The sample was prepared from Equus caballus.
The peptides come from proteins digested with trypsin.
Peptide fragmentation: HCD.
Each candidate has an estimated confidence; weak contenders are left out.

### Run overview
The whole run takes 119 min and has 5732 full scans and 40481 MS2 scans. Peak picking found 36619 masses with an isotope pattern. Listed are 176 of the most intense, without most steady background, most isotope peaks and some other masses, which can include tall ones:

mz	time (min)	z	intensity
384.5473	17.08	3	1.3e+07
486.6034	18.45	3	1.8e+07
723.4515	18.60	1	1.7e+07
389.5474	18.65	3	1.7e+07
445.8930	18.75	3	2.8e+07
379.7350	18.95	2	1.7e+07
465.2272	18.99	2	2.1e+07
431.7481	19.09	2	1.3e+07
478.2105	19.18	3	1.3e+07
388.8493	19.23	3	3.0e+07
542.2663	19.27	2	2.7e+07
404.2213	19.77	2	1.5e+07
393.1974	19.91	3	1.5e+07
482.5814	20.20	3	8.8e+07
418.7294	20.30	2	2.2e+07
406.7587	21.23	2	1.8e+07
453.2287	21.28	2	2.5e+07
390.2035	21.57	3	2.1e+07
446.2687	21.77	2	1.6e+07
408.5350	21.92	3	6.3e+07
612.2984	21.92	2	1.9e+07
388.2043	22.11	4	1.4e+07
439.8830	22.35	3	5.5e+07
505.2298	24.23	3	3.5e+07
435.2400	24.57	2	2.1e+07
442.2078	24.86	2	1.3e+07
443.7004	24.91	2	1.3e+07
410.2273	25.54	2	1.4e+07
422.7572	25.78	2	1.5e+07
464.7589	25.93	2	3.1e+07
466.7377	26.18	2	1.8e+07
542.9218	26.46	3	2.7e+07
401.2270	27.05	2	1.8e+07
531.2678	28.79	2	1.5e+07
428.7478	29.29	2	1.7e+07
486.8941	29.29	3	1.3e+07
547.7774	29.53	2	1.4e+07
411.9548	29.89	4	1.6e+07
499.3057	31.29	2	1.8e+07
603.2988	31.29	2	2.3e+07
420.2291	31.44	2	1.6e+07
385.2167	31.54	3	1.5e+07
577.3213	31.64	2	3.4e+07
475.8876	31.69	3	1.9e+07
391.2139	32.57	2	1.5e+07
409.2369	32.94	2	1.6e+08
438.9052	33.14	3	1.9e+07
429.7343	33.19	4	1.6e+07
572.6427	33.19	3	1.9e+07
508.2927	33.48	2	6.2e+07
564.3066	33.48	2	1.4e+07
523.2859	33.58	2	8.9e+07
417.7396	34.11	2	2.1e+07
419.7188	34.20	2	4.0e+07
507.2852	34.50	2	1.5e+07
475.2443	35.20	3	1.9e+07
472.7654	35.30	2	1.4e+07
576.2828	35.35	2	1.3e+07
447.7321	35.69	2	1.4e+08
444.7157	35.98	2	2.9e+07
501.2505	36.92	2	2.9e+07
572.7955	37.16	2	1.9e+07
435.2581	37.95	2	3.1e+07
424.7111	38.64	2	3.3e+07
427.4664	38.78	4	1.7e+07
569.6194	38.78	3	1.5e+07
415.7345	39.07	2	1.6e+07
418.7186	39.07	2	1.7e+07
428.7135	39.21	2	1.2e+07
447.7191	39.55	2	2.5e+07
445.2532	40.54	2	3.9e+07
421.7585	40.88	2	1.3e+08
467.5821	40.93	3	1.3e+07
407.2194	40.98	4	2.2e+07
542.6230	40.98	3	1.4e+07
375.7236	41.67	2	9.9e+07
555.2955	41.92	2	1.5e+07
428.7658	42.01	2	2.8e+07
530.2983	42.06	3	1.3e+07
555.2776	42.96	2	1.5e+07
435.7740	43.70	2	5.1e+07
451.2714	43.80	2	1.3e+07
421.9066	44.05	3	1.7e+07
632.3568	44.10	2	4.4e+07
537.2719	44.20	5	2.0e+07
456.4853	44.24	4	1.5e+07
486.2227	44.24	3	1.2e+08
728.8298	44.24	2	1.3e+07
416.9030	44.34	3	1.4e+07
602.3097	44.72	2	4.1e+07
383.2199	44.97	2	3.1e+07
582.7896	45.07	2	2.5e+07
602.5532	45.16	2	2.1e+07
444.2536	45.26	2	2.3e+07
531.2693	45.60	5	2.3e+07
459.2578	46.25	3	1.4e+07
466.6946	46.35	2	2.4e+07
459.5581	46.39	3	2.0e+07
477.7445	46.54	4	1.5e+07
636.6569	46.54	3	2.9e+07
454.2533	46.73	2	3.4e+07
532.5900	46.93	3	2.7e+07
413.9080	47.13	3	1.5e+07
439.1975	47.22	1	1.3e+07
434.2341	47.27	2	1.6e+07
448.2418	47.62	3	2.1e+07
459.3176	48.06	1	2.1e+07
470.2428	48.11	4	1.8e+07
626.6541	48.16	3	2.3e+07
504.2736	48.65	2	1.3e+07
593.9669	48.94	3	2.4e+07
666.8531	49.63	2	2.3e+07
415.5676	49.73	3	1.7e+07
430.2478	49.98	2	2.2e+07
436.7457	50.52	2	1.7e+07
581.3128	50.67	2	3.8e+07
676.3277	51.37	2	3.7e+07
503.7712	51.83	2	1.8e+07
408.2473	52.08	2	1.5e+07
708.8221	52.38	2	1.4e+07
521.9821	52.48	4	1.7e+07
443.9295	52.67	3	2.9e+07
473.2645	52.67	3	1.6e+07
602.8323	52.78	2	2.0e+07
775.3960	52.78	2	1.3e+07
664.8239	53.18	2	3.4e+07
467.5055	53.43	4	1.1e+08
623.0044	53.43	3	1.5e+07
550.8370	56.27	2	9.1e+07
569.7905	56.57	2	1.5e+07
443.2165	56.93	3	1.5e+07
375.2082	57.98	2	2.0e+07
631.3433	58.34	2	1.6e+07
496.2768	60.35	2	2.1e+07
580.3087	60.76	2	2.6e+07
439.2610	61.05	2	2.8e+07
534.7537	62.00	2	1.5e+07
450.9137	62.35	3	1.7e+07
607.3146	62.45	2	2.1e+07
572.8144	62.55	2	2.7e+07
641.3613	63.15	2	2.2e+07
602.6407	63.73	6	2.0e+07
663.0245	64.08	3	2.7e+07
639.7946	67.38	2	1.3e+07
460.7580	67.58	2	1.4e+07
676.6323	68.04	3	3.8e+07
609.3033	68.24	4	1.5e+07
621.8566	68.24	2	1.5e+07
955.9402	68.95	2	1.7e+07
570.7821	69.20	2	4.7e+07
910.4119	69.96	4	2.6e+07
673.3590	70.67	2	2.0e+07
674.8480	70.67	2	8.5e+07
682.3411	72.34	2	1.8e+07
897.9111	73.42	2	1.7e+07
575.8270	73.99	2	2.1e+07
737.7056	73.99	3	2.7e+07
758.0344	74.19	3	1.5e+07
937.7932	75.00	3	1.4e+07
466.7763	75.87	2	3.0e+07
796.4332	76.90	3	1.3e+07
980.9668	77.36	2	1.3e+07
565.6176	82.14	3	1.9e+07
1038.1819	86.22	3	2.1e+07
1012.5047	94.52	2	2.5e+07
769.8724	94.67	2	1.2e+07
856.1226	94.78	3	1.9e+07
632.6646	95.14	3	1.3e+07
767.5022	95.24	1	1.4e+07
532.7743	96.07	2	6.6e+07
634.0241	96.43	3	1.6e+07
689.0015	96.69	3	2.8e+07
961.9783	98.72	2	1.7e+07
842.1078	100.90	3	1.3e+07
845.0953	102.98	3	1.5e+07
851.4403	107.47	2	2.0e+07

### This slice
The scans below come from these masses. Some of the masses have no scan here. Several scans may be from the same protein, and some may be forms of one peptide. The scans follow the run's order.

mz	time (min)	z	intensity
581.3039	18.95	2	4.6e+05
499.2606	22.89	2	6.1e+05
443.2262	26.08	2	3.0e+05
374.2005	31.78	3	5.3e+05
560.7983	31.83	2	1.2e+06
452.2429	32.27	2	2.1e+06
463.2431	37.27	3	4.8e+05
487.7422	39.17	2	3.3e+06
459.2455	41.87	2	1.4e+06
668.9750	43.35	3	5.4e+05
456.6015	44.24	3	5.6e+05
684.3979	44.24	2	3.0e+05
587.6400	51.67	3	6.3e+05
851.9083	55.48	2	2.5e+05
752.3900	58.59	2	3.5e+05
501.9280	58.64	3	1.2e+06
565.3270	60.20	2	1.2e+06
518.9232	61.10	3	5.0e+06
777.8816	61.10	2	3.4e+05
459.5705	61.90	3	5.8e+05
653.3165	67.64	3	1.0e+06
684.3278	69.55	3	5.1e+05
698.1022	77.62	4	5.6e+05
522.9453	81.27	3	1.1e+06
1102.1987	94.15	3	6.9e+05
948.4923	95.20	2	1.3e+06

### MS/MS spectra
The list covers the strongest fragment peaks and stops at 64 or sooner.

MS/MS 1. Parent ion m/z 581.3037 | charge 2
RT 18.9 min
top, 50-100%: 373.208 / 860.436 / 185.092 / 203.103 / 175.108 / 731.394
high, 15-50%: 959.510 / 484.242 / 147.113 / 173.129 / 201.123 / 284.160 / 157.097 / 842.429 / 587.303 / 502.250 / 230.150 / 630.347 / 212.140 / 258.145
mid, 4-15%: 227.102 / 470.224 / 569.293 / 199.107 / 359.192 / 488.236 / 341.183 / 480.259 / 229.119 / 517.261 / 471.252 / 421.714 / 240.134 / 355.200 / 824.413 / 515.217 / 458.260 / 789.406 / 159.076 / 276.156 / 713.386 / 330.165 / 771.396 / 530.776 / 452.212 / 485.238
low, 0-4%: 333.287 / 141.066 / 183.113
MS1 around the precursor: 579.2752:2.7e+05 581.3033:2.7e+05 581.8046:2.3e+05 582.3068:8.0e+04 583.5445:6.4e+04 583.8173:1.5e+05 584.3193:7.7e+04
Peak identities: 147.113 is y(1) +K; 276.156 is y(2) +E; 373.208 is y(3) +P; 502.250 is y(4) +E; 630.347 is y(5) +K; 731.394 is y(6) +T; 860.436 is y(7) +E; 959.510 is y(8) +V; 480.259 is y(8)^2+; 530.776 is y(9)^2+ +T; 203.103 is b(2) +TT; 789.406 is b(7); 258.145 is y(2)-H2O; 355.200 is y(3)-H2O; 484.242 is y(4)-H2O; 713.386 is y(6)-H2O; 842.429 is y(7)-H2O; 421.714 is y(7)-H2O^2+; 471.252 is y(8)-H2O^2+; 185.092 is b(2)-H2O; 284.160 is b(3)-H2O; 771.396 is b(7)-H2O; 175.108 is a(2); 173.129 is int(TV-CO); 183.113 is int(TV-H2O); 199.107 is int(EP-CO); 201.123 is int(TV); 212.140 is int(TK-H2O); 227.102 is int(EP); 229.119 is int(VE); 230.150 is int(TK); 330.165 is int(TVE); 341.183 is int(ETK-H2O); 359.192 is int(ETK); 458.260 is int(VETK); 488.236 is int(ETKE)
Top hit: TTVETKEPEK (99%)
Source protein: Rab GDP dissociation inhibitor (GDI2, A0A9L0TG45)

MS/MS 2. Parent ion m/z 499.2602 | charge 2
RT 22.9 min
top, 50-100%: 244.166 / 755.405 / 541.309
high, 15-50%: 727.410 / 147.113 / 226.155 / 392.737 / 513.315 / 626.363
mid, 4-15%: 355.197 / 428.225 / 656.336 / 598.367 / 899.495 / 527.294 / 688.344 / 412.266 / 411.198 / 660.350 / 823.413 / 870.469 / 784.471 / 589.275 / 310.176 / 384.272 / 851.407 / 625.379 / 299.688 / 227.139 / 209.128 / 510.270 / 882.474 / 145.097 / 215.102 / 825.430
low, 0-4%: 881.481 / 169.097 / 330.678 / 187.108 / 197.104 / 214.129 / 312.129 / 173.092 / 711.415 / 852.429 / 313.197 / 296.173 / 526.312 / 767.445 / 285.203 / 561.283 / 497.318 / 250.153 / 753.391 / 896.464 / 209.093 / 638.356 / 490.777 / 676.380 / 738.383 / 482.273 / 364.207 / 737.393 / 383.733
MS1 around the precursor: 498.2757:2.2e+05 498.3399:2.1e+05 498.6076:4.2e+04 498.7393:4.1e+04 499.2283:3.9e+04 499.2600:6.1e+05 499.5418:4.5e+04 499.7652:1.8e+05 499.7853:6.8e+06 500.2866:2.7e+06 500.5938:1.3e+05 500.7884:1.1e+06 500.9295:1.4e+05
Peak identities: 147.113 is y(1) +K; 310.176 is y(2) +Y; 825.430 is y(6); 896.464 is y(7) +A; 173.092 is b(2) +TA; 589.275 is b(5) +MRE; 688.344 is b(6) +V; 851.407 is b(7) +Y; 676.380 is y(5)-H2O; 145.097 is a(2); 561.283 is a(5); 660.350 is a(6); 823.413 is a(7)
Top hit: TAMREVYK (90%)
Source protein: Rab GDP dissociation inhibitor (GDI2, A0A9L0TG45)
Apparently also in the isolation window: VDGRVVEPK [z=2] - 215.102 is b(2); 244.166 is y(2); 428.225 is b(4); 527.294 is b(5); 626.363 is b(6); 755.405 is b(7); 784.471 is y(7); 899.495 is y(8)

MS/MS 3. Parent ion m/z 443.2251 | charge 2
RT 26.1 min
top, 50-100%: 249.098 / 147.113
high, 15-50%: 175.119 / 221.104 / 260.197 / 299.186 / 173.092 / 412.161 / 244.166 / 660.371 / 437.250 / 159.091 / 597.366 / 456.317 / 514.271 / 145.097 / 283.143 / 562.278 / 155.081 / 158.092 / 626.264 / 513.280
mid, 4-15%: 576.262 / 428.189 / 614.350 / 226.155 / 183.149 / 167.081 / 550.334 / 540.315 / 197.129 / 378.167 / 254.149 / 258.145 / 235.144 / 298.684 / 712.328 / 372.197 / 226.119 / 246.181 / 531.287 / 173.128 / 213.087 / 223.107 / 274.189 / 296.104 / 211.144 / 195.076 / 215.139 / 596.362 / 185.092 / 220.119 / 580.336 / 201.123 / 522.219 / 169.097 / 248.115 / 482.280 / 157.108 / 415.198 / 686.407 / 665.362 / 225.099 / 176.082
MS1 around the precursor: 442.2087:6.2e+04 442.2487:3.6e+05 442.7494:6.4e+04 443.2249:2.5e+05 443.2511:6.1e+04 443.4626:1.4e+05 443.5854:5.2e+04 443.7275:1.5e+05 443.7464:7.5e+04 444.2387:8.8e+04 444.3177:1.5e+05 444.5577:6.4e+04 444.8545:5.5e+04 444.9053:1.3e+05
Peak identities: 147.113 is y(1) +K; 260.197 is y(2) +L; 249.098 is b(2) +[-17.0265]-QH; 412.161 is b(3) +Y; 626.264 is b(5) +VD; 221.104 is a(2); 378.167 is int(YVD)
Top hit: [-17.0265]-QHYVDLK (85%)
Source protein: Nucleoside diphosphate kinase (NME2, A0A9L0SKQ6)

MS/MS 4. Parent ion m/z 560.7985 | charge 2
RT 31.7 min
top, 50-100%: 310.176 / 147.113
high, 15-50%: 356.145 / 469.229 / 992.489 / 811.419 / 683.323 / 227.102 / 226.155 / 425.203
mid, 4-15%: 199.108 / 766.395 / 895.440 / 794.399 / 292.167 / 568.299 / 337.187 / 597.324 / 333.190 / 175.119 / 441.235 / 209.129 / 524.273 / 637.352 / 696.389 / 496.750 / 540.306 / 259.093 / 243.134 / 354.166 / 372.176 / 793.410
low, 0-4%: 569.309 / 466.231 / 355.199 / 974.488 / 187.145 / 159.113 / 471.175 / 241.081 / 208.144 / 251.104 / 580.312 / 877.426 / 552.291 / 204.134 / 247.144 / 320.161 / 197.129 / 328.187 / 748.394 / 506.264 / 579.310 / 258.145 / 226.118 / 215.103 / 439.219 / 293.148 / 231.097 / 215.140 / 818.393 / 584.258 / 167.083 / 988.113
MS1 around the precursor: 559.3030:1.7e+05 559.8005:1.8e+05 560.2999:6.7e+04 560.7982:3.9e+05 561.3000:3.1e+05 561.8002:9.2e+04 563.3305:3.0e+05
Peak identities: 147.113 is y(1) +K; 310.176 is y(2) +Y; 425.203 is y(3) +D; 524.273 is y(4) +V; 637.352 is y(5) +L; 766.395 is y(6) +E; 895.440 is y(7) +E; 992.489 is y(8) +P; 496.750 is y(8)^2+; 226.155 is b(2) +KP; 355.199 is b(3) +E; 597.324 is b(5) +EL; 696.389 is b(6) +V; 811.419 is b(7) +D; 974.488 is b(8) +Y; 292.167 is y(2)-H2O; 293.148 is y(2)-NH3; 506.264 is y(4)-H2O; 748.394 is y(6)-H2O; 877.426 is y(7)-H2O; 439.219 is y(7)-H2O^2+; 208.144 is b(2)-H2O; 209.129 is b(2)-NH3; 337.187 is b(3)-H2O; 466.231 is b(4)-H2O; 579.310 is b(5)-H2O; 793.410 is b(7)-H2O; 794.399 is b(7)-NH3; 552.291 is prec-NH3^2+; 199.108 is int(PE-CO); 215.103 is int(VD); 215.140 is int(EL-CO); 227.102 is int(PE); 231.097 is int(EE-CO); 241.081 is int(EE-H2O); 243.134 is int(EL); 259.093 is int(EE); 328.187 is int(LVD); 354.166 is int(EEL-H2O); 356.145 is int(PEE); 372.176 is int(EEL); 469.229 is int(PEEL); 568.299 is int(PEELV); 683.323 is int(PEELVD)
Top hit: KPEELVDYK (99%)
Source protein: Nucleoside diphosphate kinase (NME2, A0A9L0SKQ6)

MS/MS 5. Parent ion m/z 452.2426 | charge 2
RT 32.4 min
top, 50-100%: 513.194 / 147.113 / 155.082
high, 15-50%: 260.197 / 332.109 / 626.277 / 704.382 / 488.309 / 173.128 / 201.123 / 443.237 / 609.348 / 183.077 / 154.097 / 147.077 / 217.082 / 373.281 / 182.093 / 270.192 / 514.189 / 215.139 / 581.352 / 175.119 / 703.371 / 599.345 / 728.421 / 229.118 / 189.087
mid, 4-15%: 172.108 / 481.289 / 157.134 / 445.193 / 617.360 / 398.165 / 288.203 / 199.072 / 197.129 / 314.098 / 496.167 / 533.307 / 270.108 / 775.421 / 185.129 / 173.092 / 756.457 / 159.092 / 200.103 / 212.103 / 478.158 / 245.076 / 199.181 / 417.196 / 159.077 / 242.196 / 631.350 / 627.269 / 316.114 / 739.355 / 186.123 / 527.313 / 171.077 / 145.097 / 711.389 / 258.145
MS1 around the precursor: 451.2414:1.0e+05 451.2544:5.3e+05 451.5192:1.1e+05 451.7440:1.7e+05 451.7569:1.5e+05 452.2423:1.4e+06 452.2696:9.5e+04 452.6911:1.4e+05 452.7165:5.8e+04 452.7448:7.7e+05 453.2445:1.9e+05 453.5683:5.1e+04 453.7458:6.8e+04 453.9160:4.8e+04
Peak identities: 147.113 is y(1) +K; 260.197 is y(2) +L; 373.281 is y(3) +L; 488.309 is y(4) +D; 704.382 is y(6) +SE; 775.421 is y(7) +A; 200.103 is b(2) +QA; 599.345 is y(5)-H2O; 182.093 is b(2)-H2O; 183.077 is b(2)-NH3; 270.108 is b(3)-NH3; 398.165 is b(4)-H2O; 513.194 is b(5)-H2O; 626.277 is b(6)-H2O; 739.355 is b(7)-H2O; 172.108 is a(2); 443.237 is prec-H2O^2+; 159.077 is int(AS); 189.087 is int(SE-CO); 199.072 is int(SE-H2O); 201.123 is int(DL-CO); 217.082 is int(SE); 229.118 is int(DL); 245.076 is int(ED); 314.098 is int(SED-H2O); 332.109 is int(SED); 445.193 is int(SEDL)
Top hit: QASEDLLK (99%)
Source protein: Nucleoside diphosphate kinase (NME2, A0A9L0SKQ6)

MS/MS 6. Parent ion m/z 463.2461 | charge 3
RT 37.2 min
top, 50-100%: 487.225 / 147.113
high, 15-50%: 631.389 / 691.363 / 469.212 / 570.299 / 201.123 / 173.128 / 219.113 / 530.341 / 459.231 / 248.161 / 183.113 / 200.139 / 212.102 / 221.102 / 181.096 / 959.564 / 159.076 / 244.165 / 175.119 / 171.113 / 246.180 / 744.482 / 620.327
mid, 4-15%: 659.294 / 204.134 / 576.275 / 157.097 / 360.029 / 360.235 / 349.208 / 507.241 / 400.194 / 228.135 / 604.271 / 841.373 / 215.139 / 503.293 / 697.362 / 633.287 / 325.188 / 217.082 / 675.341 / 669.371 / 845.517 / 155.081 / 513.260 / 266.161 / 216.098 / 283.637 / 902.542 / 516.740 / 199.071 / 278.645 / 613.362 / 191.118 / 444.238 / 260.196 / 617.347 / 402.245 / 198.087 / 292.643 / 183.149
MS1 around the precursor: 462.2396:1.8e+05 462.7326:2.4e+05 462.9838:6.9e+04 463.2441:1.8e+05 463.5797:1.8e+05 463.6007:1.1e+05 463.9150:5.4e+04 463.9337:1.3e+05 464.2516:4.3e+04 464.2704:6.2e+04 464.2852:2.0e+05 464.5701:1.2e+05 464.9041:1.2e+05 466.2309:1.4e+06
Peak identities: 147.113 is y(1) +K; 248.161 is y(2) +T; 349.208 is y(3) +T; 691.363 is y(6) +NID; 400.194 is b(3) +DRQ; 487.225 is b(4) +S; 292.643 is b(5)^2+ +P; 697.362 is b(6) +I; 469.212 is b(4)-H2O; 283.637 is b(5)-H2O^2+; 459.231 is a(4); 669.371 is a(6); 325.188 is int(PIN)
Top hit: DRQSPINIDTTK (99%)
Source protein: Carbonic anhydrase 4 (CA4, A0A3Q2I8M1)

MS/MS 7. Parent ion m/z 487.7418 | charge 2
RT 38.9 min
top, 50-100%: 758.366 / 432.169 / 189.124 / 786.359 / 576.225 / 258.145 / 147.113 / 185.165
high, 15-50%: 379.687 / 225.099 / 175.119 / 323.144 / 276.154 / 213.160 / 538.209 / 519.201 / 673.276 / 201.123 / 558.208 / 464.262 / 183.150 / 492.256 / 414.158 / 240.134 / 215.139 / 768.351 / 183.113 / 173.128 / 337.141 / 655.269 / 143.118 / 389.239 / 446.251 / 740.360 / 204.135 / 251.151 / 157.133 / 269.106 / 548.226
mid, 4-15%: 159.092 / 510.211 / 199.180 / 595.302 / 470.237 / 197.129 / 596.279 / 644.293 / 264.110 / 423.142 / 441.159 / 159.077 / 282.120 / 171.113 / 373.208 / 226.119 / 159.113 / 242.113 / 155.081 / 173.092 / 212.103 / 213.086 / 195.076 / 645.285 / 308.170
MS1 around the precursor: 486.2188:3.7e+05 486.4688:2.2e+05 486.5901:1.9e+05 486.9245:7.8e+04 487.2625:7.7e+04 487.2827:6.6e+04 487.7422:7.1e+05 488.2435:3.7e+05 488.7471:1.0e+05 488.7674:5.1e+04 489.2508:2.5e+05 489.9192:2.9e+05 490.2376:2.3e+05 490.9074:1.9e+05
Peak identities: 189.124 is y(2) +VA; 432.169 is b(3) +YMH; 519.201 is b(4) +S; 576.225 is b(5) +G; 673.276 is b(6) +P; 337.141 is b(6)^2+; 786.359 is b(7) +I; 171.113 is y(2)-H2O; 414.158 is b(3)-H2O; 558.208 is b(5)-H2O; 655.269 is b(6)-H2O; 768.351 is b(7)-H2O; 548.226 is a(5); 758.366 is a(7); 242.113 is int(SGP); 264.110 is int(HSG-H2O); 282.120 is int(HSG)
Top hit: YMHSGPIVA (95%)
Source protein: Nucleoside diphosphate kinase (NME2, A0A9L0SKQ6)

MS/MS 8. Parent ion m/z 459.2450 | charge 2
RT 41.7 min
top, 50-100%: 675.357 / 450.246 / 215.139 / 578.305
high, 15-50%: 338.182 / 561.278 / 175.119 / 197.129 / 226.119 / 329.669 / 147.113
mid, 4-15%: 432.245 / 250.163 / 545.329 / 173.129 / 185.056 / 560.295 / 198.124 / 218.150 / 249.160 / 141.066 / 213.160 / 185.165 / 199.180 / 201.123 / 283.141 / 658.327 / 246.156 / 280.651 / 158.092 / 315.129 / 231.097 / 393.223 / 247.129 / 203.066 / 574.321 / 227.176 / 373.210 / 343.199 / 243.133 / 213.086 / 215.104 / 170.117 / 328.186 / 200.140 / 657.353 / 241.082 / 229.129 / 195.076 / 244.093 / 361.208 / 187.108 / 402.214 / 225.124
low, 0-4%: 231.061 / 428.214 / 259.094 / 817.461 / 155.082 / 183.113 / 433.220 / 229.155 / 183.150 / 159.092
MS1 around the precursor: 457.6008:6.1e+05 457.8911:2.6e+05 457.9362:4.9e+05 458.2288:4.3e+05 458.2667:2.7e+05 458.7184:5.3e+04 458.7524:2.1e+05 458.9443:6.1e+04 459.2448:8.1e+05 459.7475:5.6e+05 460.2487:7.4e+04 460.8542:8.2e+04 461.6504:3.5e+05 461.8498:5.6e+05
Peak identities: 175.119 is y(1) +R; 246.156 is y(2) +A; 393.223 is y(3) +F; 450.246 is y(4) +G; 578.305 is y(5) +Q; 675.357 is y(6) +P; 338.182 is y(6)^2+; 243.133 is b(2) +EL; 158.092 is y(1)-NH3; 229.129 is y(2)-NH3; 433.220 is y(4)-NH3; 561.278 is y(5)-NH3; 658.327 is y(6)-NH3; 329.669 is y(6)-NH3^2+; 225.124 is b(2)-H2O; 215.139 is a(2); 198.124 is int(PQ-CO); 226.119 is int(PQ); 283.141 is int(PQG)
Top hit: ELPQGFAR (99%)
Source protein: Rab GDP dissociation inhibitor (GDI2, A0A9L0TG45)

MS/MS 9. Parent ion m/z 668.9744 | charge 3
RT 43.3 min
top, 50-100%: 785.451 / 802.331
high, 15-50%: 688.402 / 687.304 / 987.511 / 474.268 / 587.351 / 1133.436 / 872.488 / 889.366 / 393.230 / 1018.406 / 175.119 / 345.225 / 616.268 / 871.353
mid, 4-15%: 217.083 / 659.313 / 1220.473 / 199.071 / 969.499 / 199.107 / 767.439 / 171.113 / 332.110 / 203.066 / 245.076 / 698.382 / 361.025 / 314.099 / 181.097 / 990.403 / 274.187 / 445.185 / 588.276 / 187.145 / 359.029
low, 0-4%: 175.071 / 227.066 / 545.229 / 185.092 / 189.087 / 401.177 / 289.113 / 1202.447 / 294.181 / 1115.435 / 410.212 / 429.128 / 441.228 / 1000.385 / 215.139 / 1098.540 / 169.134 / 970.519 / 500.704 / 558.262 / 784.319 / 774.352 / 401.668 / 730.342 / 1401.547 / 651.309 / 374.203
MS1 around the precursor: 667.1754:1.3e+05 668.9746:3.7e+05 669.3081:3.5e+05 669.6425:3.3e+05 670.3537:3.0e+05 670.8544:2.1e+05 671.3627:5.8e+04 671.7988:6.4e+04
Peak identities: 175.119 is y(1) +R; 274.187 is y(2) +V; 345.225 is y(3) +A; 474.268 is y(4) +E; 587.351 is y(5) +I; 294.181 is y(5)^2+; 688.402 is y(6) +T; 785.451 is y(7) +P; 393.230 is y(7)^2+; 872.488 is y(8) +S; 987.511 is y(9) +D; 245.076 is b(2) +DE; 401.177 is b(3) +R; 545.229 is b(5) +GS; 616.268 is b(6) +A; 687.304 is b(7) +A; 802.331 is b(8) +D; 401.668 is b(8)^2+; 889.366 is b(9) +S; 445.185 is b(9)^2+; 1018.406 is b(10) +E; 1133.436 is b(11) +D; 1220.473 is b(12) +S; 767.439 is y(7)-H2O; 969.499 is y(9)-H2O; 1098.540 is y(10)-H2O; 227.066 is b(2)-H2O; 784.319 is b(8)-H2O; 871.353 is b(9)-H2O; 500.704 is b(10)-H2O^2+; 1202.447 is b(12)-H2O; 1401.547 is b(14)-NH3; 217.083 is a(2); 588.276 is a(6); 659.313 is a(7); 171.113 is int(AV); 175.071 is int(DS-CO); 181.097 is int(PT-H2O); 185.092 is int(SP); 187.145 is int(TI-CO); 199.107 is int(PT); 203.066 is int(DS); 215.139 is int(TI); 314.099 is int(DSE-H2O); 332.110 is int(DSE)
Top hit: DERGSAADSEDSPTIEAVR (99%)
Source protein: Delta-aminolevulinic acid dehydratase (ALAD, A0A9L0RDT1)

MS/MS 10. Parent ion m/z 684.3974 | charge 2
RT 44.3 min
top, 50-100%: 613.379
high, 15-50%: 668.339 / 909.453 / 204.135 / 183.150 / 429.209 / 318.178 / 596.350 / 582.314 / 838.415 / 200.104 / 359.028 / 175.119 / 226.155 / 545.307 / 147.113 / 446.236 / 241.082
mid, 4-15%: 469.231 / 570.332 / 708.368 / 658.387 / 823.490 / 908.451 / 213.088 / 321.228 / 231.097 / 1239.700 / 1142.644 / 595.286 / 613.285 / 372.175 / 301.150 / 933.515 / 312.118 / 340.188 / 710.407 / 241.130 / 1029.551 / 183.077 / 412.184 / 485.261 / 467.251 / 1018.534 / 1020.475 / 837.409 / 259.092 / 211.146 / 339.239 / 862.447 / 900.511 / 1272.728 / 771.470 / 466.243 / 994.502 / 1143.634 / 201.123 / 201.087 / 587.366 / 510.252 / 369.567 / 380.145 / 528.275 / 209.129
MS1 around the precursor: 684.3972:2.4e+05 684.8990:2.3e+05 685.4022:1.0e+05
Peak identities: 147.113 is y(1) +K; 204.135 is y(2) +G; 318.178 is y(3) +N; 446.236 is y(4) +Q; 545.307 is y(5) +V; 658.387 is y(6) +I; 771.470 is y(7) +I; 900.511 is y(8) +E; 1029.551 is y(9) +E; 1142.644 is y(10) +I; 1239.700 is y(11) +P; 226.155 is b(2) +KP; 339.239 is b(3) +I; 710.407 is b(6) +EEI; 823.490 is b(7) +I; 301.150 is y(3)-NH3; 429.209 is y(4)-NH3; 528.275 is y(5)-NH3; 209.129 is b(2)-NH3; 321.228 is b(3)-H2O; 340.188 is int(PIE); 372.175 is int(IEE); 469.231 is int(PIEE); 485.261 is int(IEEI); 582.314 is int(PIEEI)
Top hit: KPIEEIIVQNGK (99%)
Source protein: Rab GDP dissociation inhibitor (GDI2, A0A9L0TG45)

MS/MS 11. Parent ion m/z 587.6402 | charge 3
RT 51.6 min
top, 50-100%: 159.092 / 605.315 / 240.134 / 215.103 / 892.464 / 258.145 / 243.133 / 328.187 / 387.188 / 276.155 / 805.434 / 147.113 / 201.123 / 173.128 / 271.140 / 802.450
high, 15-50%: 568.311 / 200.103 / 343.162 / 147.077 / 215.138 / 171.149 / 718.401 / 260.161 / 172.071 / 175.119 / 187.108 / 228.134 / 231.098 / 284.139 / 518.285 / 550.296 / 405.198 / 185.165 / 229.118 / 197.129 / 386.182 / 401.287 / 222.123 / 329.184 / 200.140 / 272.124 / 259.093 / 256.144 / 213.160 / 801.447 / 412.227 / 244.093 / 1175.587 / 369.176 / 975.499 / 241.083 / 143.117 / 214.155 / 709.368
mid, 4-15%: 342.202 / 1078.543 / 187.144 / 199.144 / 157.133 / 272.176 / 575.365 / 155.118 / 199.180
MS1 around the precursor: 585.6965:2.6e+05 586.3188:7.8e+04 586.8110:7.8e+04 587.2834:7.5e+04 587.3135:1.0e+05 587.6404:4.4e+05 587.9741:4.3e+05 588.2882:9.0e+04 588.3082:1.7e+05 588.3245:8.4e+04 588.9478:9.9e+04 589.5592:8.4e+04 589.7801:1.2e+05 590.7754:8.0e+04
Peak identities: 147.113 is y(1) +K; 276.155 is y(2) +E; 405.198 is y(3) +E; 518.285 is y(4) +I; 605.315 is y(5) +S; 718.401 is y(6) +L; 805.434 is y(7) +S; 892.464 is y(8) +S; 1078.543 is y(9) +W; 1175.587 is y(10) +P; 258.145 is b(2) +EK; 387.188 is b(3) +E; 240.134 is b(2)-H2O; 369.176 is b(3)-H2O; 568.311 is b(5)-H2O; 329.184 is int(EKA); 159.092 is Imm-W
Top hit: EKEKAPWSSLSIEEK (99%)
Source protein: Cytochrome c oxidase subunit 4 isoform 1, mitochondrial (COX4I1, F6ZKC8)

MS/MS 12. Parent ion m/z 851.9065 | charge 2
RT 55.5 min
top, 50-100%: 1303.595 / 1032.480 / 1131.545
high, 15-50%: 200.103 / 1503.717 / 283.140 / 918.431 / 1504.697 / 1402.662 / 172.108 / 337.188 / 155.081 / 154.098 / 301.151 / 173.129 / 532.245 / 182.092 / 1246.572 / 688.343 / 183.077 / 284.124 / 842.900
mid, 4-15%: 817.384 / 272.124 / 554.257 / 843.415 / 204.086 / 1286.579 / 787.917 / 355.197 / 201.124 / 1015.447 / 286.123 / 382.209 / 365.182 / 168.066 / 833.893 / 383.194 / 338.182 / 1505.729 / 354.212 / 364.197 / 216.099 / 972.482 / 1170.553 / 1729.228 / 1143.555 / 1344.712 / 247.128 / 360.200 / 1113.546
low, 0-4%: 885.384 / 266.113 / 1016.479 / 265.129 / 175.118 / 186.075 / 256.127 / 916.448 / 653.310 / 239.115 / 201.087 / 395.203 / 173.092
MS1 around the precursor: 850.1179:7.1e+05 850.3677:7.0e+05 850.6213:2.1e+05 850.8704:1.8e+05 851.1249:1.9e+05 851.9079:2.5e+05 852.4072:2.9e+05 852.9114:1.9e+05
Peak identities: 247.128 is y(2) +LD; 532.245 is y(5) +PGM; 688.343 is y(6) +R; 817.384 is y(7) +E; 918.431 is y(8) +T; 1032.480 is y(9) +N; 1131.545 is y(10) +V; 1246.572 is y(11) +D; 1303.595 is y(12) +G; 1402.662 is y(13) +V; 1503.717 is y(14) +T; 200.103 is b(2) +QA; 301.151 is b(3) +T; 1015.447 is y(9)-NH3; 1113.546 is y(10)-H2O; 1286.579 is y(12)-NH3; 182.092 is b(2)-H2O; 183.077 is b(2)-NH3; 283.140 is b(3)-H2O; 284.124 is b(3)-NH3; 382.209 is b(4)-H2O; 383.194 is b(4)-NH3; 554.257 is b(6)-H2O; 172.108 is a(2); 842.900 is prec-H2O^2+; 155.081 is int(PG); 173.092 is int(AT); 173.129 is int(TV-CO); 201.124 is int(TV); 216.099 is int(NT); 272.124 is int(VGD); 286.123 is int(PGM)
Top hit: QATVGDVNTERPGMLD (99%)
Source protein: Acyl-CoA-binding protein (DBI, A0A5F5PJZ0)

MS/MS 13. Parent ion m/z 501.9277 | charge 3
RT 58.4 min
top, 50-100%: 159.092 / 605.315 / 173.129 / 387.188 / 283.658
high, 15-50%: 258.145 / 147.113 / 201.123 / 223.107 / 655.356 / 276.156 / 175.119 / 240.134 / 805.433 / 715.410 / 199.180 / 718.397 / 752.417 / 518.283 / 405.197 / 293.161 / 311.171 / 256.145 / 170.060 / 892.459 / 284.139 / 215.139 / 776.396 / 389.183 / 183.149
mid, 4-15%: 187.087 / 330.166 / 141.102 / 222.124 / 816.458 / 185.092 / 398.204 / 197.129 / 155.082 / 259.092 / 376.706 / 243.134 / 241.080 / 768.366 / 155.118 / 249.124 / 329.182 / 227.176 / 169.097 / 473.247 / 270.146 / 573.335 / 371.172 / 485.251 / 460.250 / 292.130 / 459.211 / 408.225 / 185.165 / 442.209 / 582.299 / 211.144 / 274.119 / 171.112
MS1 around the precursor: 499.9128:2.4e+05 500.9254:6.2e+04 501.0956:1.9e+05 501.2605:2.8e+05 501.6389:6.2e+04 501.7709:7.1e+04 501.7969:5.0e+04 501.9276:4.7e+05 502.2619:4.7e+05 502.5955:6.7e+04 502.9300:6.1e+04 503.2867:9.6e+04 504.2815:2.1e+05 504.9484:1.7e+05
Against scan 11, the neutral mass is about 257.14 Da lighter. The peaks in common include that scan's y(1), y(2), y(3), y(4), y(5), y(6), y(7) and y(8).
Peak identities: 147.113 is y(1) +K; 276.156 is y(2) +E; 405.197 is y(3) +E; 518.283 is y(4) +I; 605.315 is y(5) +S; 718.397 is y(6) +L; 805.433 is y(7) +S; 892.459 is y(8) +S; 258.145 is b(2) +EK; 329.182 is b(3) +A; 387.188 is y(3)-H2O; 240.134 is b(2)-H2O; 311.171 is b(3)-H2O; 408.225 is b(4)-H2O; 768.366 is b(7)-H2O; 141.102 is int(AP-CO); 169.097 is int(AP); 173.129 is int(SL-CO); 201.123 is int(SL); 215.139 is int(IE-CO); 241.080 is int(EE-H2O); 243.134 is int(IE); 256.145 is int(PW-CO); 259.092 is int(EE); 274.119 is int(WS); 284.139 is int(PW); 330.166 is int(SIE); 371.172 is int(PWS); 442.209 is int(APWS); 459.211 is int(SIEE); 159.092 is Imm-W
Top hit: EKAPWSSLSIEEK (99%)
Source protein: Cytochrome c oxidase subunit 4 isoform 1, mitochondrial (COX4I1, F6ZKC8)

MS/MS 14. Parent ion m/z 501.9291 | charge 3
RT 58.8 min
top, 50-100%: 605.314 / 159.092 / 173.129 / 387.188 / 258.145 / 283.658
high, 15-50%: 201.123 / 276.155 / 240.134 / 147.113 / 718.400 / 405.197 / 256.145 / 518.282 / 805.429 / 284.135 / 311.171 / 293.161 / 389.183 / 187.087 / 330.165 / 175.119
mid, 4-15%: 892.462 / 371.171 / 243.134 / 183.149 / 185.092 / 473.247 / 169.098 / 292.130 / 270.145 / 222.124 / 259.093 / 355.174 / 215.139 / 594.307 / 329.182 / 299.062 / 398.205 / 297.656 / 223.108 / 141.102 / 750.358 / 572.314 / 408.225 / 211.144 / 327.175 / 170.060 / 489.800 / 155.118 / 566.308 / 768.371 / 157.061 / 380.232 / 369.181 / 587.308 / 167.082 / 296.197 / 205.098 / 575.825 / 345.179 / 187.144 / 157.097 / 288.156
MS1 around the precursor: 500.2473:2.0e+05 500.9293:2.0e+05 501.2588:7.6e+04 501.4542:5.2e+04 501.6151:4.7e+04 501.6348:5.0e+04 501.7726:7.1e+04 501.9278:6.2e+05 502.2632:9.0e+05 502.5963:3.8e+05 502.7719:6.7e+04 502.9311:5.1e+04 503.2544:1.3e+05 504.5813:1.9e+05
The same precursor as scan 13 and at about the same time. The peaks in common include scan 13's y(1), y(2), y(3), y(4), y(5), y(6), y(7) and y(8).
Peak identities: 147.113 is y(1) +K; 276.155 is y(2) +E; 405.197 is y(3) +E; 518.282 is y(4) +I; 605.314 is y(5) +S; 718.400 is y(6) +L; 805.429 is y(7) +S; 892.462 is y(8) +S; 258.145 is b(2) +EK; 329.182 is b(3) +A; 387.188 is y(3)-H2O; 587.308 is y(5)-H2O; 240.134 is b(2)-H2O; 311.171 is b(3)-H2O; 408.225 is b(4)-H2O; 594.307 is b(5)-H2O; 297.656 is b(5)-H2O^2+; 768.371 is b(7)-H2O; 141.102 is int(AP-CO); 169.098 is int(AP); 173.129 is int(SL-CO); 201.123 is int(SL); 215.139 is int(IE-CO); 243.134 is int(IE); 259.093 is int(EE); 270.145 is int(SSL-H2O); 288.156 is int(SSL); 330.165 is int(SIE); 355.174 is int(APW); 371.171 is int(PWS); 159.092 is Imm-W
Top hit: EKAPWSSLSIEEK (99%)
Source protein: Cytochrome c oxidase subunit 4 isoform 1, mitochondrial (COX4I1, F6ZKC8)

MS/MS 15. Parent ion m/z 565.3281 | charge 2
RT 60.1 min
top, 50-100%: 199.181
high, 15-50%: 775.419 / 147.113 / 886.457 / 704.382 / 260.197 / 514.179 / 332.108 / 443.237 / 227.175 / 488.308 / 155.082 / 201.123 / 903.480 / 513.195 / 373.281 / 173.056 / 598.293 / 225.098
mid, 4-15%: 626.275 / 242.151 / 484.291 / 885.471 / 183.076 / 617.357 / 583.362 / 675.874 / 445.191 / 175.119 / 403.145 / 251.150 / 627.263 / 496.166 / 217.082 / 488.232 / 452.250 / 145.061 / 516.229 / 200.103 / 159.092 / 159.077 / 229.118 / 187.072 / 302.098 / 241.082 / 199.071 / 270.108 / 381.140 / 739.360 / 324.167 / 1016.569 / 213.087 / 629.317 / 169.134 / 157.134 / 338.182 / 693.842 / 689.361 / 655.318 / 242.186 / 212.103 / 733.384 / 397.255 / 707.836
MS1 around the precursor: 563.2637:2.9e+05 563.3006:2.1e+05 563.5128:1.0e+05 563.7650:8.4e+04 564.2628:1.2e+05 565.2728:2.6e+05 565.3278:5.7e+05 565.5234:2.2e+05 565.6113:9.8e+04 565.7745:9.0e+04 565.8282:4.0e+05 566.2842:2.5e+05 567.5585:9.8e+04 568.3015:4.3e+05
Relative to scan 5, the neutral mass is about 226.17 Da heavier. The peaks in common include scan 5's y(1), y(2), y(3), y(4), y(6) and y(7).
Peak identities: 147.113 is y(1) +K; 260.197 is y(2) +L; 373.281 is y(3) +L; 488.308 is y(4) +D; 704.382 is y(6) +SE; 775.419 is y(7) +A; 903.480 is y(8) +Q; 1016.569 is y(9) +L; 227.175 is b(2) +LL; 242.186 is y(2)-H2O; 885.471 is y(8)-H2O; 886.457 is y(8)-NH3; 443.237 is y(8)-H2O^2+; 739.360 is b(7)-H2O; 199.181 is a(2); 159.077 is int(AS); 199.071 is int(SE-H2O); 200.103 is int(QA); 201.123 is int(DL-CO); 217.082 is int(SE); 229.118 is int(DL); 242.151 is int(LQ); 332.108 is int(SED); 403.145 is int(ASED); 445.191 is int(SEDL)
Top hit: LLQASEDLLK (99%)
Source protein: Nucleoside diphosphate kinase (NME2, A0A9L0SKQ6)

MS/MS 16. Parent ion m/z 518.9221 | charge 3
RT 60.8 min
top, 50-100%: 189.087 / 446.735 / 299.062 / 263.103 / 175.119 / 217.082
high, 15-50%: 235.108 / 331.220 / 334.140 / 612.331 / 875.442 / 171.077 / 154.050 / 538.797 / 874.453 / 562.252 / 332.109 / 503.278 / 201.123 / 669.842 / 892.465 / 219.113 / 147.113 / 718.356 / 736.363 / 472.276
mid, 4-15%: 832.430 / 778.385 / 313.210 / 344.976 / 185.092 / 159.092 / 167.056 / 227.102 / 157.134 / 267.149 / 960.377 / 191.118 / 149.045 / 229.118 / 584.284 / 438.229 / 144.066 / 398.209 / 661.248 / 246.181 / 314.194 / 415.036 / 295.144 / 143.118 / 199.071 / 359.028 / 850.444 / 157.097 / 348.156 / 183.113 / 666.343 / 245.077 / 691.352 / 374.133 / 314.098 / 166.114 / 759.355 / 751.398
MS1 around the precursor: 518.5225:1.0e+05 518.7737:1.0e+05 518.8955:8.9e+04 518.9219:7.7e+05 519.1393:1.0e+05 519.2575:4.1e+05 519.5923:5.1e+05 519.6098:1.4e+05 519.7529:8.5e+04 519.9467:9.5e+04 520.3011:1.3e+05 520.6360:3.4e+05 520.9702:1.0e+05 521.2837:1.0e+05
Peak identities: 175.119 is y(1) +R; 331.220 is y(2) +R; 166.114 is y(2)^2+; 398.209 is y(6)^2+; 892.465 is y(7) +P; 446.735 is y(7)^2+; 503.278 is y(8)^2+ +L; 538.797 is y(9)^2+ +A; 612.331 is y(10)^2+ +F; 669.842 is y(11)^2+ +D; 217.082 is b(2) +SE; 332.109 is b(3) +D; 313.210 is y(2)-H2O; 314.194 is y(2)-NH3; 691.352 is y(5)-NH3; 778.385 is y(6)-NH3; 874.453 is y(7)-H2O; 875.442 is y(7)-NH3; 199.071 is b(2)-H2O; 314.098 is b(3)-H2O; 189.087 is a(2); 157.097 is int(PS-CO); 185.092 is int(PS); 191.118 is int(FA-CO); 219.113 is int(FA); 235.108 is int(DF-CO); 245.077 is int(ED); 263.103 is int(DF); 334.140 is int(DFA); 348.156 is int(PSY); 562.252 is int(PSYVD); 718.356 is int(PSYVDR)
Top hit: SEDFALPSYVDRR (99%)
Source protein: Cytochrome c oxidase subunit 4 isoform 1, mitochondrial (COX4I1, F6ZKC8)

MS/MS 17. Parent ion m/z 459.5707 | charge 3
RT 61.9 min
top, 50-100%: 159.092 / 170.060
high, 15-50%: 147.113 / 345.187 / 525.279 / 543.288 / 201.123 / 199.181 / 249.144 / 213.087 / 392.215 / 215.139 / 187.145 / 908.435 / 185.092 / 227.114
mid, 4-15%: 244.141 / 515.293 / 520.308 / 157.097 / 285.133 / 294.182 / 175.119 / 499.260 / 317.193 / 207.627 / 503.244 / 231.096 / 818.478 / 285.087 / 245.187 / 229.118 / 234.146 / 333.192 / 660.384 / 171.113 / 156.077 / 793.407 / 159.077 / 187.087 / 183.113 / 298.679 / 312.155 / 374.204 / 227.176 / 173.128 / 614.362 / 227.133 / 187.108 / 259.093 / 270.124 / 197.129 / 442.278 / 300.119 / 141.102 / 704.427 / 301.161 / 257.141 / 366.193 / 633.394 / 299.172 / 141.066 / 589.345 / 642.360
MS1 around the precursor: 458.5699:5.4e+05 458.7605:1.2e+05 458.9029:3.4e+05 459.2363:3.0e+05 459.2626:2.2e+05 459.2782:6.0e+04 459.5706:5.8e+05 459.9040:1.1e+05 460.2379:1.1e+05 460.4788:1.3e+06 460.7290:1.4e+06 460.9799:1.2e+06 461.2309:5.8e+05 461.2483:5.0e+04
Peak identities: 147.113 is y(1) +K; 234.146 is y(2) +S; 392.215 is y(4) +GT; 520.308 is y(5) +K; 633.394 is y(6) +L; 704.427 is y(7) +A; 818.478 is y(8) +N; 374.204 is y(4)-H2O; 299.172 is int(NAL); 159.092 is Imm-W
Top hit: WDAWNALKGTSK (99%)
Source protein: Acyl-CoA-binding protein (DBI, A0A5F5PJZ0)

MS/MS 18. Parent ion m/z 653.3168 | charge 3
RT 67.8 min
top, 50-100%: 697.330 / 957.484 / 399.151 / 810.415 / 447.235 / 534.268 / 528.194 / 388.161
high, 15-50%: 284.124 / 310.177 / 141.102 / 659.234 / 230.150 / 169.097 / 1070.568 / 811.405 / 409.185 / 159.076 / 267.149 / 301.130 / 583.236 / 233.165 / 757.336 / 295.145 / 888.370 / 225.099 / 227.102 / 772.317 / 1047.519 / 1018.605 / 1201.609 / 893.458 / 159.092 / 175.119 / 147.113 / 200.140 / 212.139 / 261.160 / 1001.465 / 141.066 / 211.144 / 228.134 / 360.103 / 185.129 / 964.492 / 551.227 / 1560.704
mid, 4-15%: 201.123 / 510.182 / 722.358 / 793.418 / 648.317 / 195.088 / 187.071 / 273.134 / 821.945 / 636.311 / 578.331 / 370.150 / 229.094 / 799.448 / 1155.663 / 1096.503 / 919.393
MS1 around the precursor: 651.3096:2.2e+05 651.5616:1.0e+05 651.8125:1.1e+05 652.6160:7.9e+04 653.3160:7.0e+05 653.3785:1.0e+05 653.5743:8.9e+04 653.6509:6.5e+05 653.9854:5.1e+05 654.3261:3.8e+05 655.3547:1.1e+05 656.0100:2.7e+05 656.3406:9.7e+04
Peak identities: 147.113 is y(1) +K; 310.177 is y(2) +Y; 447.235 is y(3) +H; 534.268 is y(4) +S; 697.330 is y(5) +Y; 810.415 is y(6) +I; 957.484 is y(7) +F; 1070.568 is y(8) +L; 1201.609 is y(9) +M; 1560.704 is y(12) +DDE; 230.150 is b(2) +TK; 757.336 is b(7); 888.370 is b(8) +M; 1001.465 is b(9) +L; 212.139 is b(2)-H2O; 284.124 is int(PAD); 360.103 is int(DDE); 370.150 is int(YSH-H2O); 388.161 is int(YSH); 399.151 is int(PADD); 528.194 is int(PADDE); 551.227 is int(YSHY); 659.234 is int(PADDEM)
Top hit: TKPADDEMLFIYSHYK (99%)
Source protein: Acyl-CoA-binding protein (DBI, A0A5F5PJZ0)

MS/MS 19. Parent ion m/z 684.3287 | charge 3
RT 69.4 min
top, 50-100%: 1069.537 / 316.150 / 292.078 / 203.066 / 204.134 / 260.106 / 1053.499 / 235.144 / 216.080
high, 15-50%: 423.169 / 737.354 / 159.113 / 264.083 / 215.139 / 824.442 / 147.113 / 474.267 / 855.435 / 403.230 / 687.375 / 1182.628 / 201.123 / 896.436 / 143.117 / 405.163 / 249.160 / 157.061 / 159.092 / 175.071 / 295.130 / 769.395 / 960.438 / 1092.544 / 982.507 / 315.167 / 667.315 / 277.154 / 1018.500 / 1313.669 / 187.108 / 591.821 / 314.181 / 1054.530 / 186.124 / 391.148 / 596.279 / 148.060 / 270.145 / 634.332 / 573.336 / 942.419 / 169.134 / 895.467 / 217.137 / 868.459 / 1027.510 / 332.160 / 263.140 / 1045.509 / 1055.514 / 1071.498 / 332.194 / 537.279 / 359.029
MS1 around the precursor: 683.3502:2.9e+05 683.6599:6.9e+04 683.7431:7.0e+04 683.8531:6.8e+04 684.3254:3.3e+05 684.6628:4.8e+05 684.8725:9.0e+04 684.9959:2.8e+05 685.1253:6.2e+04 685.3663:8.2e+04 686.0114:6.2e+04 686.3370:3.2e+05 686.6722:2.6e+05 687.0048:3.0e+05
Peak identities: 147.113 is y(1) +K; 204.134 is y(2) +G; 332.194 is y(3) +Q; 403.230 is y(4) +A; 474.267 is y(5) +A; 573.336 is y(6) +V; 687.375 is y(7) +N; 824.442 is y(8) +H; 895.467 is y(9) +A; 982.507 is y(10) +S; 1069.537 is y(11) +S; 1182.628 is y(12) +I; 591.821 is y(12)^2+; 1313.669 is y(13) +M; 737.354 is y(14)^2+ +C[+57.0215]; 203.066 is b(2) +SD; 316.150 is b(3) +I; 186.124 is y(2)-H2O; 187.108 is y(2)-NH3; 314.181 is y(3)-H2O; 315.167 is y(3)-NH3; 175.071 is a(2); 391.148 is int(VC[+57.0215]M); 405.163 is int(C[+57.0215]MI); 423.169 is int(YVC[+57.0215])
Top hit: SDIYVC[+57.0215]MISSAHNVAAQGK (99%)
Source protein: Rab GDP dissociation inhibitor (GDI2, A0A9L0TG45)

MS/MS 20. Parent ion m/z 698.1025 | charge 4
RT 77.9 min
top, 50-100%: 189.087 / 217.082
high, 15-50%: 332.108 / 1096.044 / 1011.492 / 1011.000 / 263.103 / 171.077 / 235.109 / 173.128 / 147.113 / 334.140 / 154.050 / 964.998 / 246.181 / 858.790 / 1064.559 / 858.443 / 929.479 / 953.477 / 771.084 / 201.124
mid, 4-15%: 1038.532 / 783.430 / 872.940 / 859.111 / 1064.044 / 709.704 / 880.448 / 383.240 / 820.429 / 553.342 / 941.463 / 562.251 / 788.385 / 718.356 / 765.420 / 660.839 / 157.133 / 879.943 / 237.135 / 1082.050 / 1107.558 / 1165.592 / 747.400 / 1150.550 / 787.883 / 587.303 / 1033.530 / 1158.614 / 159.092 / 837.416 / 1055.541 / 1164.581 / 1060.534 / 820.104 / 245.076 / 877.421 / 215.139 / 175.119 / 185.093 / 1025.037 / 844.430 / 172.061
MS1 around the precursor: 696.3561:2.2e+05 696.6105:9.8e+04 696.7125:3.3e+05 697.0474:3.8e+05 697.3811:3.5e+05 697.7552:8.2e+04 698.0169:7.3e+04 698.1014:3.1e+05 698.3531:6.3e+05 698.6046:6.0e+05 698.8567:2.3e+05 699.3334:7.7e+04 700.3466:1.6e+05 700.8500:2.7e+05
Compared with scan 16, the neutral mass is about 1234.64 Da heavier. The peaks in common include that scan's b(2) and b(3). Moved by the same mass, divided by the ion's charge: that scan's y(2)^2+ to 783.430 (y(13)^2+ here), y(7)^2+ to 1064.044 (y(18)^2+ here).
Peak identities: 147.113 is y(1) +K; 246.181 is y(2) +V; 383.240 is y(3) +H; 553.342 is y(5) +VA; 765.420 is y(7) +PD; 783.430 is y(13)^2+; 1064.044 is y(18)^2+; 709.704 is y(18)^3+; 747.400 is y(19)^3+ +L; 771.084 is y(20)^3+ +A; 820.104 is y(21)^3+ +F; 858.443 is y(22)^3+ +D; 217.082 is b(2) +SE; 332.108 is b(3) +D; 1055.541 is y(18)-NH3^2+; 189.087 is a(2); 334.140 is int(DFA); 562.251 is int(PSYVD); 718.356 is int(PSYVDR)
Top hit: SEDFALPSYVDRRDYPLPDVAHVK (90%)
Source protein: Cytochrome c oxidase subunit 4 isoform 1, mitochondrial (COX4I1, F6ZKC8)

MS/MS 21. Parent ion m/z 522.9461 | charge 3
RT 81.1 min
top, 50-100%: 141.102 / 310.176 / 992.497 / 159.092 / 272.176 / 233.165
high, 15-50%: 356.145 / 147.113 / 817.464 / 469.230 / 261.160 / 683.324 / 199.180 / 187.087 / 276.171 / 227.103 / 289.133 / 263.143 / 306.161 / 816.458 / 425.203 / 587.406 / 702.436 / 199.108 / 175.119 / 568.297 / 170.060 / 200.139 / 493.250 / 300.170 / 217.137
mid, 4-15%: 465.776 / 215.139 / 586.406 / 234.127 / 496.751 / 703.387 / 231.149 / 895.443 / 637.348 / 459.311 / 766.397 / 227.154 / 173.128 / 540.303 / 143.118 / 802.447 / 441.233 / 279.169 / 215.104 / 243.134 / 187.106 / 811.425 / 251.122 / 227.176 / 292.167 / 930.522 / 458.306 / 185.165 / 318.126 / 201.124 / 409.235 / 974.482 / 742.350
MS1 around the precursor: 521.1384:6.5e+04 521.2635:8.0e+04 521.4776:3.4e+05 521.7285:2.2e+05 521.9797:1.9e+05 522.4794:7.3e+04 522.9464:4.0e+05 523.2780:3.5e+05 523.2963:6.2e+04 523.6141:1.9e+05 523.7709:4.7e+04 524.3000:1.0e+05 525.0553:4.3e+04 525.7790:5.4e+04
Against scan 4, this peptide measures about 446.23 Da heavier. Recurring here: scan 4's y(1), y(2), y(3), y(6), y(7), y(8) and y(8)^2+.
Peak identities: 147.113 is y(1) +K; 310.176 is y(2) +Y; 425.203 is y(3) +D; 766.397 is y(6) +ELV; 895.443 is y(7) +E; 992.497 is y(8) +P; 496.751 is y(8)^2+; 300.170 is b(2) +LW; 292.167 is y(2)-H2O; 974.482 is y(8)-H2O; 279.169 is b(4)-H2O^2+; 272.176 is a(2); 356.145 is int(PEE); 469.230 is int(PEEL); 568.297 is int(PEELV); 683.324 is int(PEELVD); 159.092 is Imm-W
Top hit: LWFKPEELVDYK (98%)
Source protein: Nucleoside diphosphate kinase (NME2, A0A9L0SKQ6)

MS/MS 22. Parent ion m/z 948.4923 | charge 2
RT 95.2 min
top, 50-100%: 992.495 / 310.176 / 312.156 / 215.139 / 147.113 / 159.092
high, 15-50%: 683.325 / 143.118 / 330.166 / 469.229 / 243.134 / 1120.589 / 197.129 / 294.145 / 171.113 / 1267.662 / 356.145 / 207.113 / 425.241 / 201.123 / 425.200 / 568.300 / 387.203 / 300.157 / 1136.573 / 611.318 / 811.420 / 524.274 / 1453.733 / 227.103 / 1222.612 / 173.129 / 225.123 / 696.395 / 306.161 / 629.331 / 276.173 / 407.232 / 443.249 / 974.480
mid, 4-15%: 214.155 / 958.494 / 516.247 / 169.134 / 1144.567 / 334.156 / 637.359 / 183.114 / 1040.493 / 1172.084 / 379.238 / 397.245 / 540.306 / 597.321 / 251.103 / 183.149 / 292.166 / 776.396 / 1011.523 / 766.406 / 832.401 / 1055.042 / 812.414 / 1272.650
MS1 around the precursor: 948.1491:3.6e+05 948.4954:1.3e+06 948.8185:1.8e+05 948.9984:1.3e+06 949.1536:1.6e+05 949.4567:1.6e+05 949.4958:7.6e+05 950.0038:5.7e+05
Against scan 21, the neutral mass is about 329.15 Da heavier. The peaks in common include that scan's y(1), y(2), y(3), y(6) and y(8). Moved by the same mass: that scan's b(2) to 629.331 (b(5) here).
Peak identities: 147.113 is y(1) +K; 310.176 is y(2) +Y; 425.200 is y(3) +D; 524.274 is y(4) +V; 637.359 is y(5) +L; 766.406 is y(6) +E; 992.495 is y(8) +PE; 1120.589 is y(9) +K; 1267.662 is y(10) +F; 1453.733 is y(11) +W; 243.134 is b(2) +EI; 330.166 is b(3) +S; 443.249 is b(4) +L; 629.331 is b(5) +W; 776.396 is b(6) +F; 292.166 is y(2)-H2O; 974.480 is y(8)-H2O; 225.123 is b(2)-H2O; 312.156 is b(3)-H2O; 425.241 is b(4)-H2O; 611.318 is b(5)-H2O; 215.139 is a(2); 173.129 is int(IS-CO); 183.114 is int(IS-H2O); 201.123 is int(IS); 227.103 is int(PE); 276.173 is int(FK); 306.161 is int(WF-CO); 334.156 is int(WF); 356.145 is int(PEE); 387.203 is int(SLW); 469.229 is int(PEEL); 568.300 is int(PEELV); 683.325 is int(PEELVD); 159.092 is Imm-W
Top hit: EISLWFKPEELVDYK (99%)
Source protein: Nucleoside diphosphate kinase (NME2, A0A9L0SKQ6)

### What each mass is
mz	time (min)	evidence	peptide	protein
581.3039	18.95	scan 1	TTVETKEPEK	GDI2
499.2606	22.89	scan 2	TAMREVYK	GDI2
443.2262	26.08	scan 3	[-17.0265]-QHYVDLK	NME2
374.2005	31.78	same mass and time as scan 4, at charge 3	KPEELVDYK	NME2
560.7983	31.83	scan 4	KPEELVDYK	NME2
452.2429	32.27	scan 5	QASEDLLK	NME2
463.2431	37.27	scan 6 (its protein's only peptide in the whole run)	DRQSPINIDTTK	CA4 (rests on one peptide)
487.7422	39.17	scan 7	YMHSGPIVA	NME2
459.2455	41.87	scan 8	ELPQGFAR	GDI2
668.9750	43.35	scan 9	DERGSAADSEDSPTIEAVR	ALAD
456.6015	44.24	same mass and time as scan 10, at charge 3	KPIEEIIVQNGK	GDI2
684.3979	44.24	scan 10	KPIEEIIVQNGK	GDI2
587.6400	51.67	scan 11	EKEKAPWSSLSIEEK	COX4I1
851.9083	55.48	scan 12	QATVGDVNTERPGMLD	DBI
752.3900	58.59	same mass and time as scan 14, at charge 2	EKAPWSSLSIEEK	COX4I1
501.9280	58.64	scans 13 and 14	EKAPWSSLSIEEK	COX4I1
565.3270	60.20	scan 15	LLQASEDLLK	NME2
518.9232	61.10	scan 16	SEDFALPSYVDRR	COX4I1
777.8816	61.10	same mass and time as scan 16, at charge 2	SEDFALPSYVDRR	COX4I1
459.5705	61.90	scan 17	WDAWNALKGTSK	DBI
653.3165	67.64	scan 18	TKPADDEMLFIYSHYK	DBI
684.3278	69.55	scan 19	SDIYVC[+57.0215]MISSAHNVAAQGK	GDI2
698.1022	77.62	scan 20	SEDFALPSYVDRRDYPLPDVAHVK	COX4I1
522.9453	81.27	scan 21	LWFKPEELVDYK	NME2
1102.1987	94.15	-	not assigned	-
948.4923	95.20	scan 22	EISLWFKPEELVDYK	NME2

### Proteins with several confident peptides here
- Scans 1, 2, 8, 10 and 19: 5 peptides of Rab GDP dissociation inhibitor (GDI2, A0A9L0TG45). These scans cover residues 188-195, 255-262, 275-286, 352-370 and 377-386 of its 467 residues.
- Scans 3, 4, 5, 7, 15, 21 and 22: 7 peptides of Nucleoside diphosphate kinase (NME2, A0A9L0SKQ6). These scans cover residues 303-319, 330-338 and 392-406 of its 415 residues.
- Scans 11, 13, 14, 16 and 20: 4 peptides of Cytochrome c oxidase subunit 4 isoform 1, mitochondrial (COX4I1, F6ZKC8). These scans cover residues 186-209 and 220-234 of its 325 residues.
- Scans 12, 17 and 18: 3 peptides of Acyl-CoA-binding protein (DBI, A0A5F5PJZ0). These scans cover residues 79-110 and 117-128 of its 148 residues.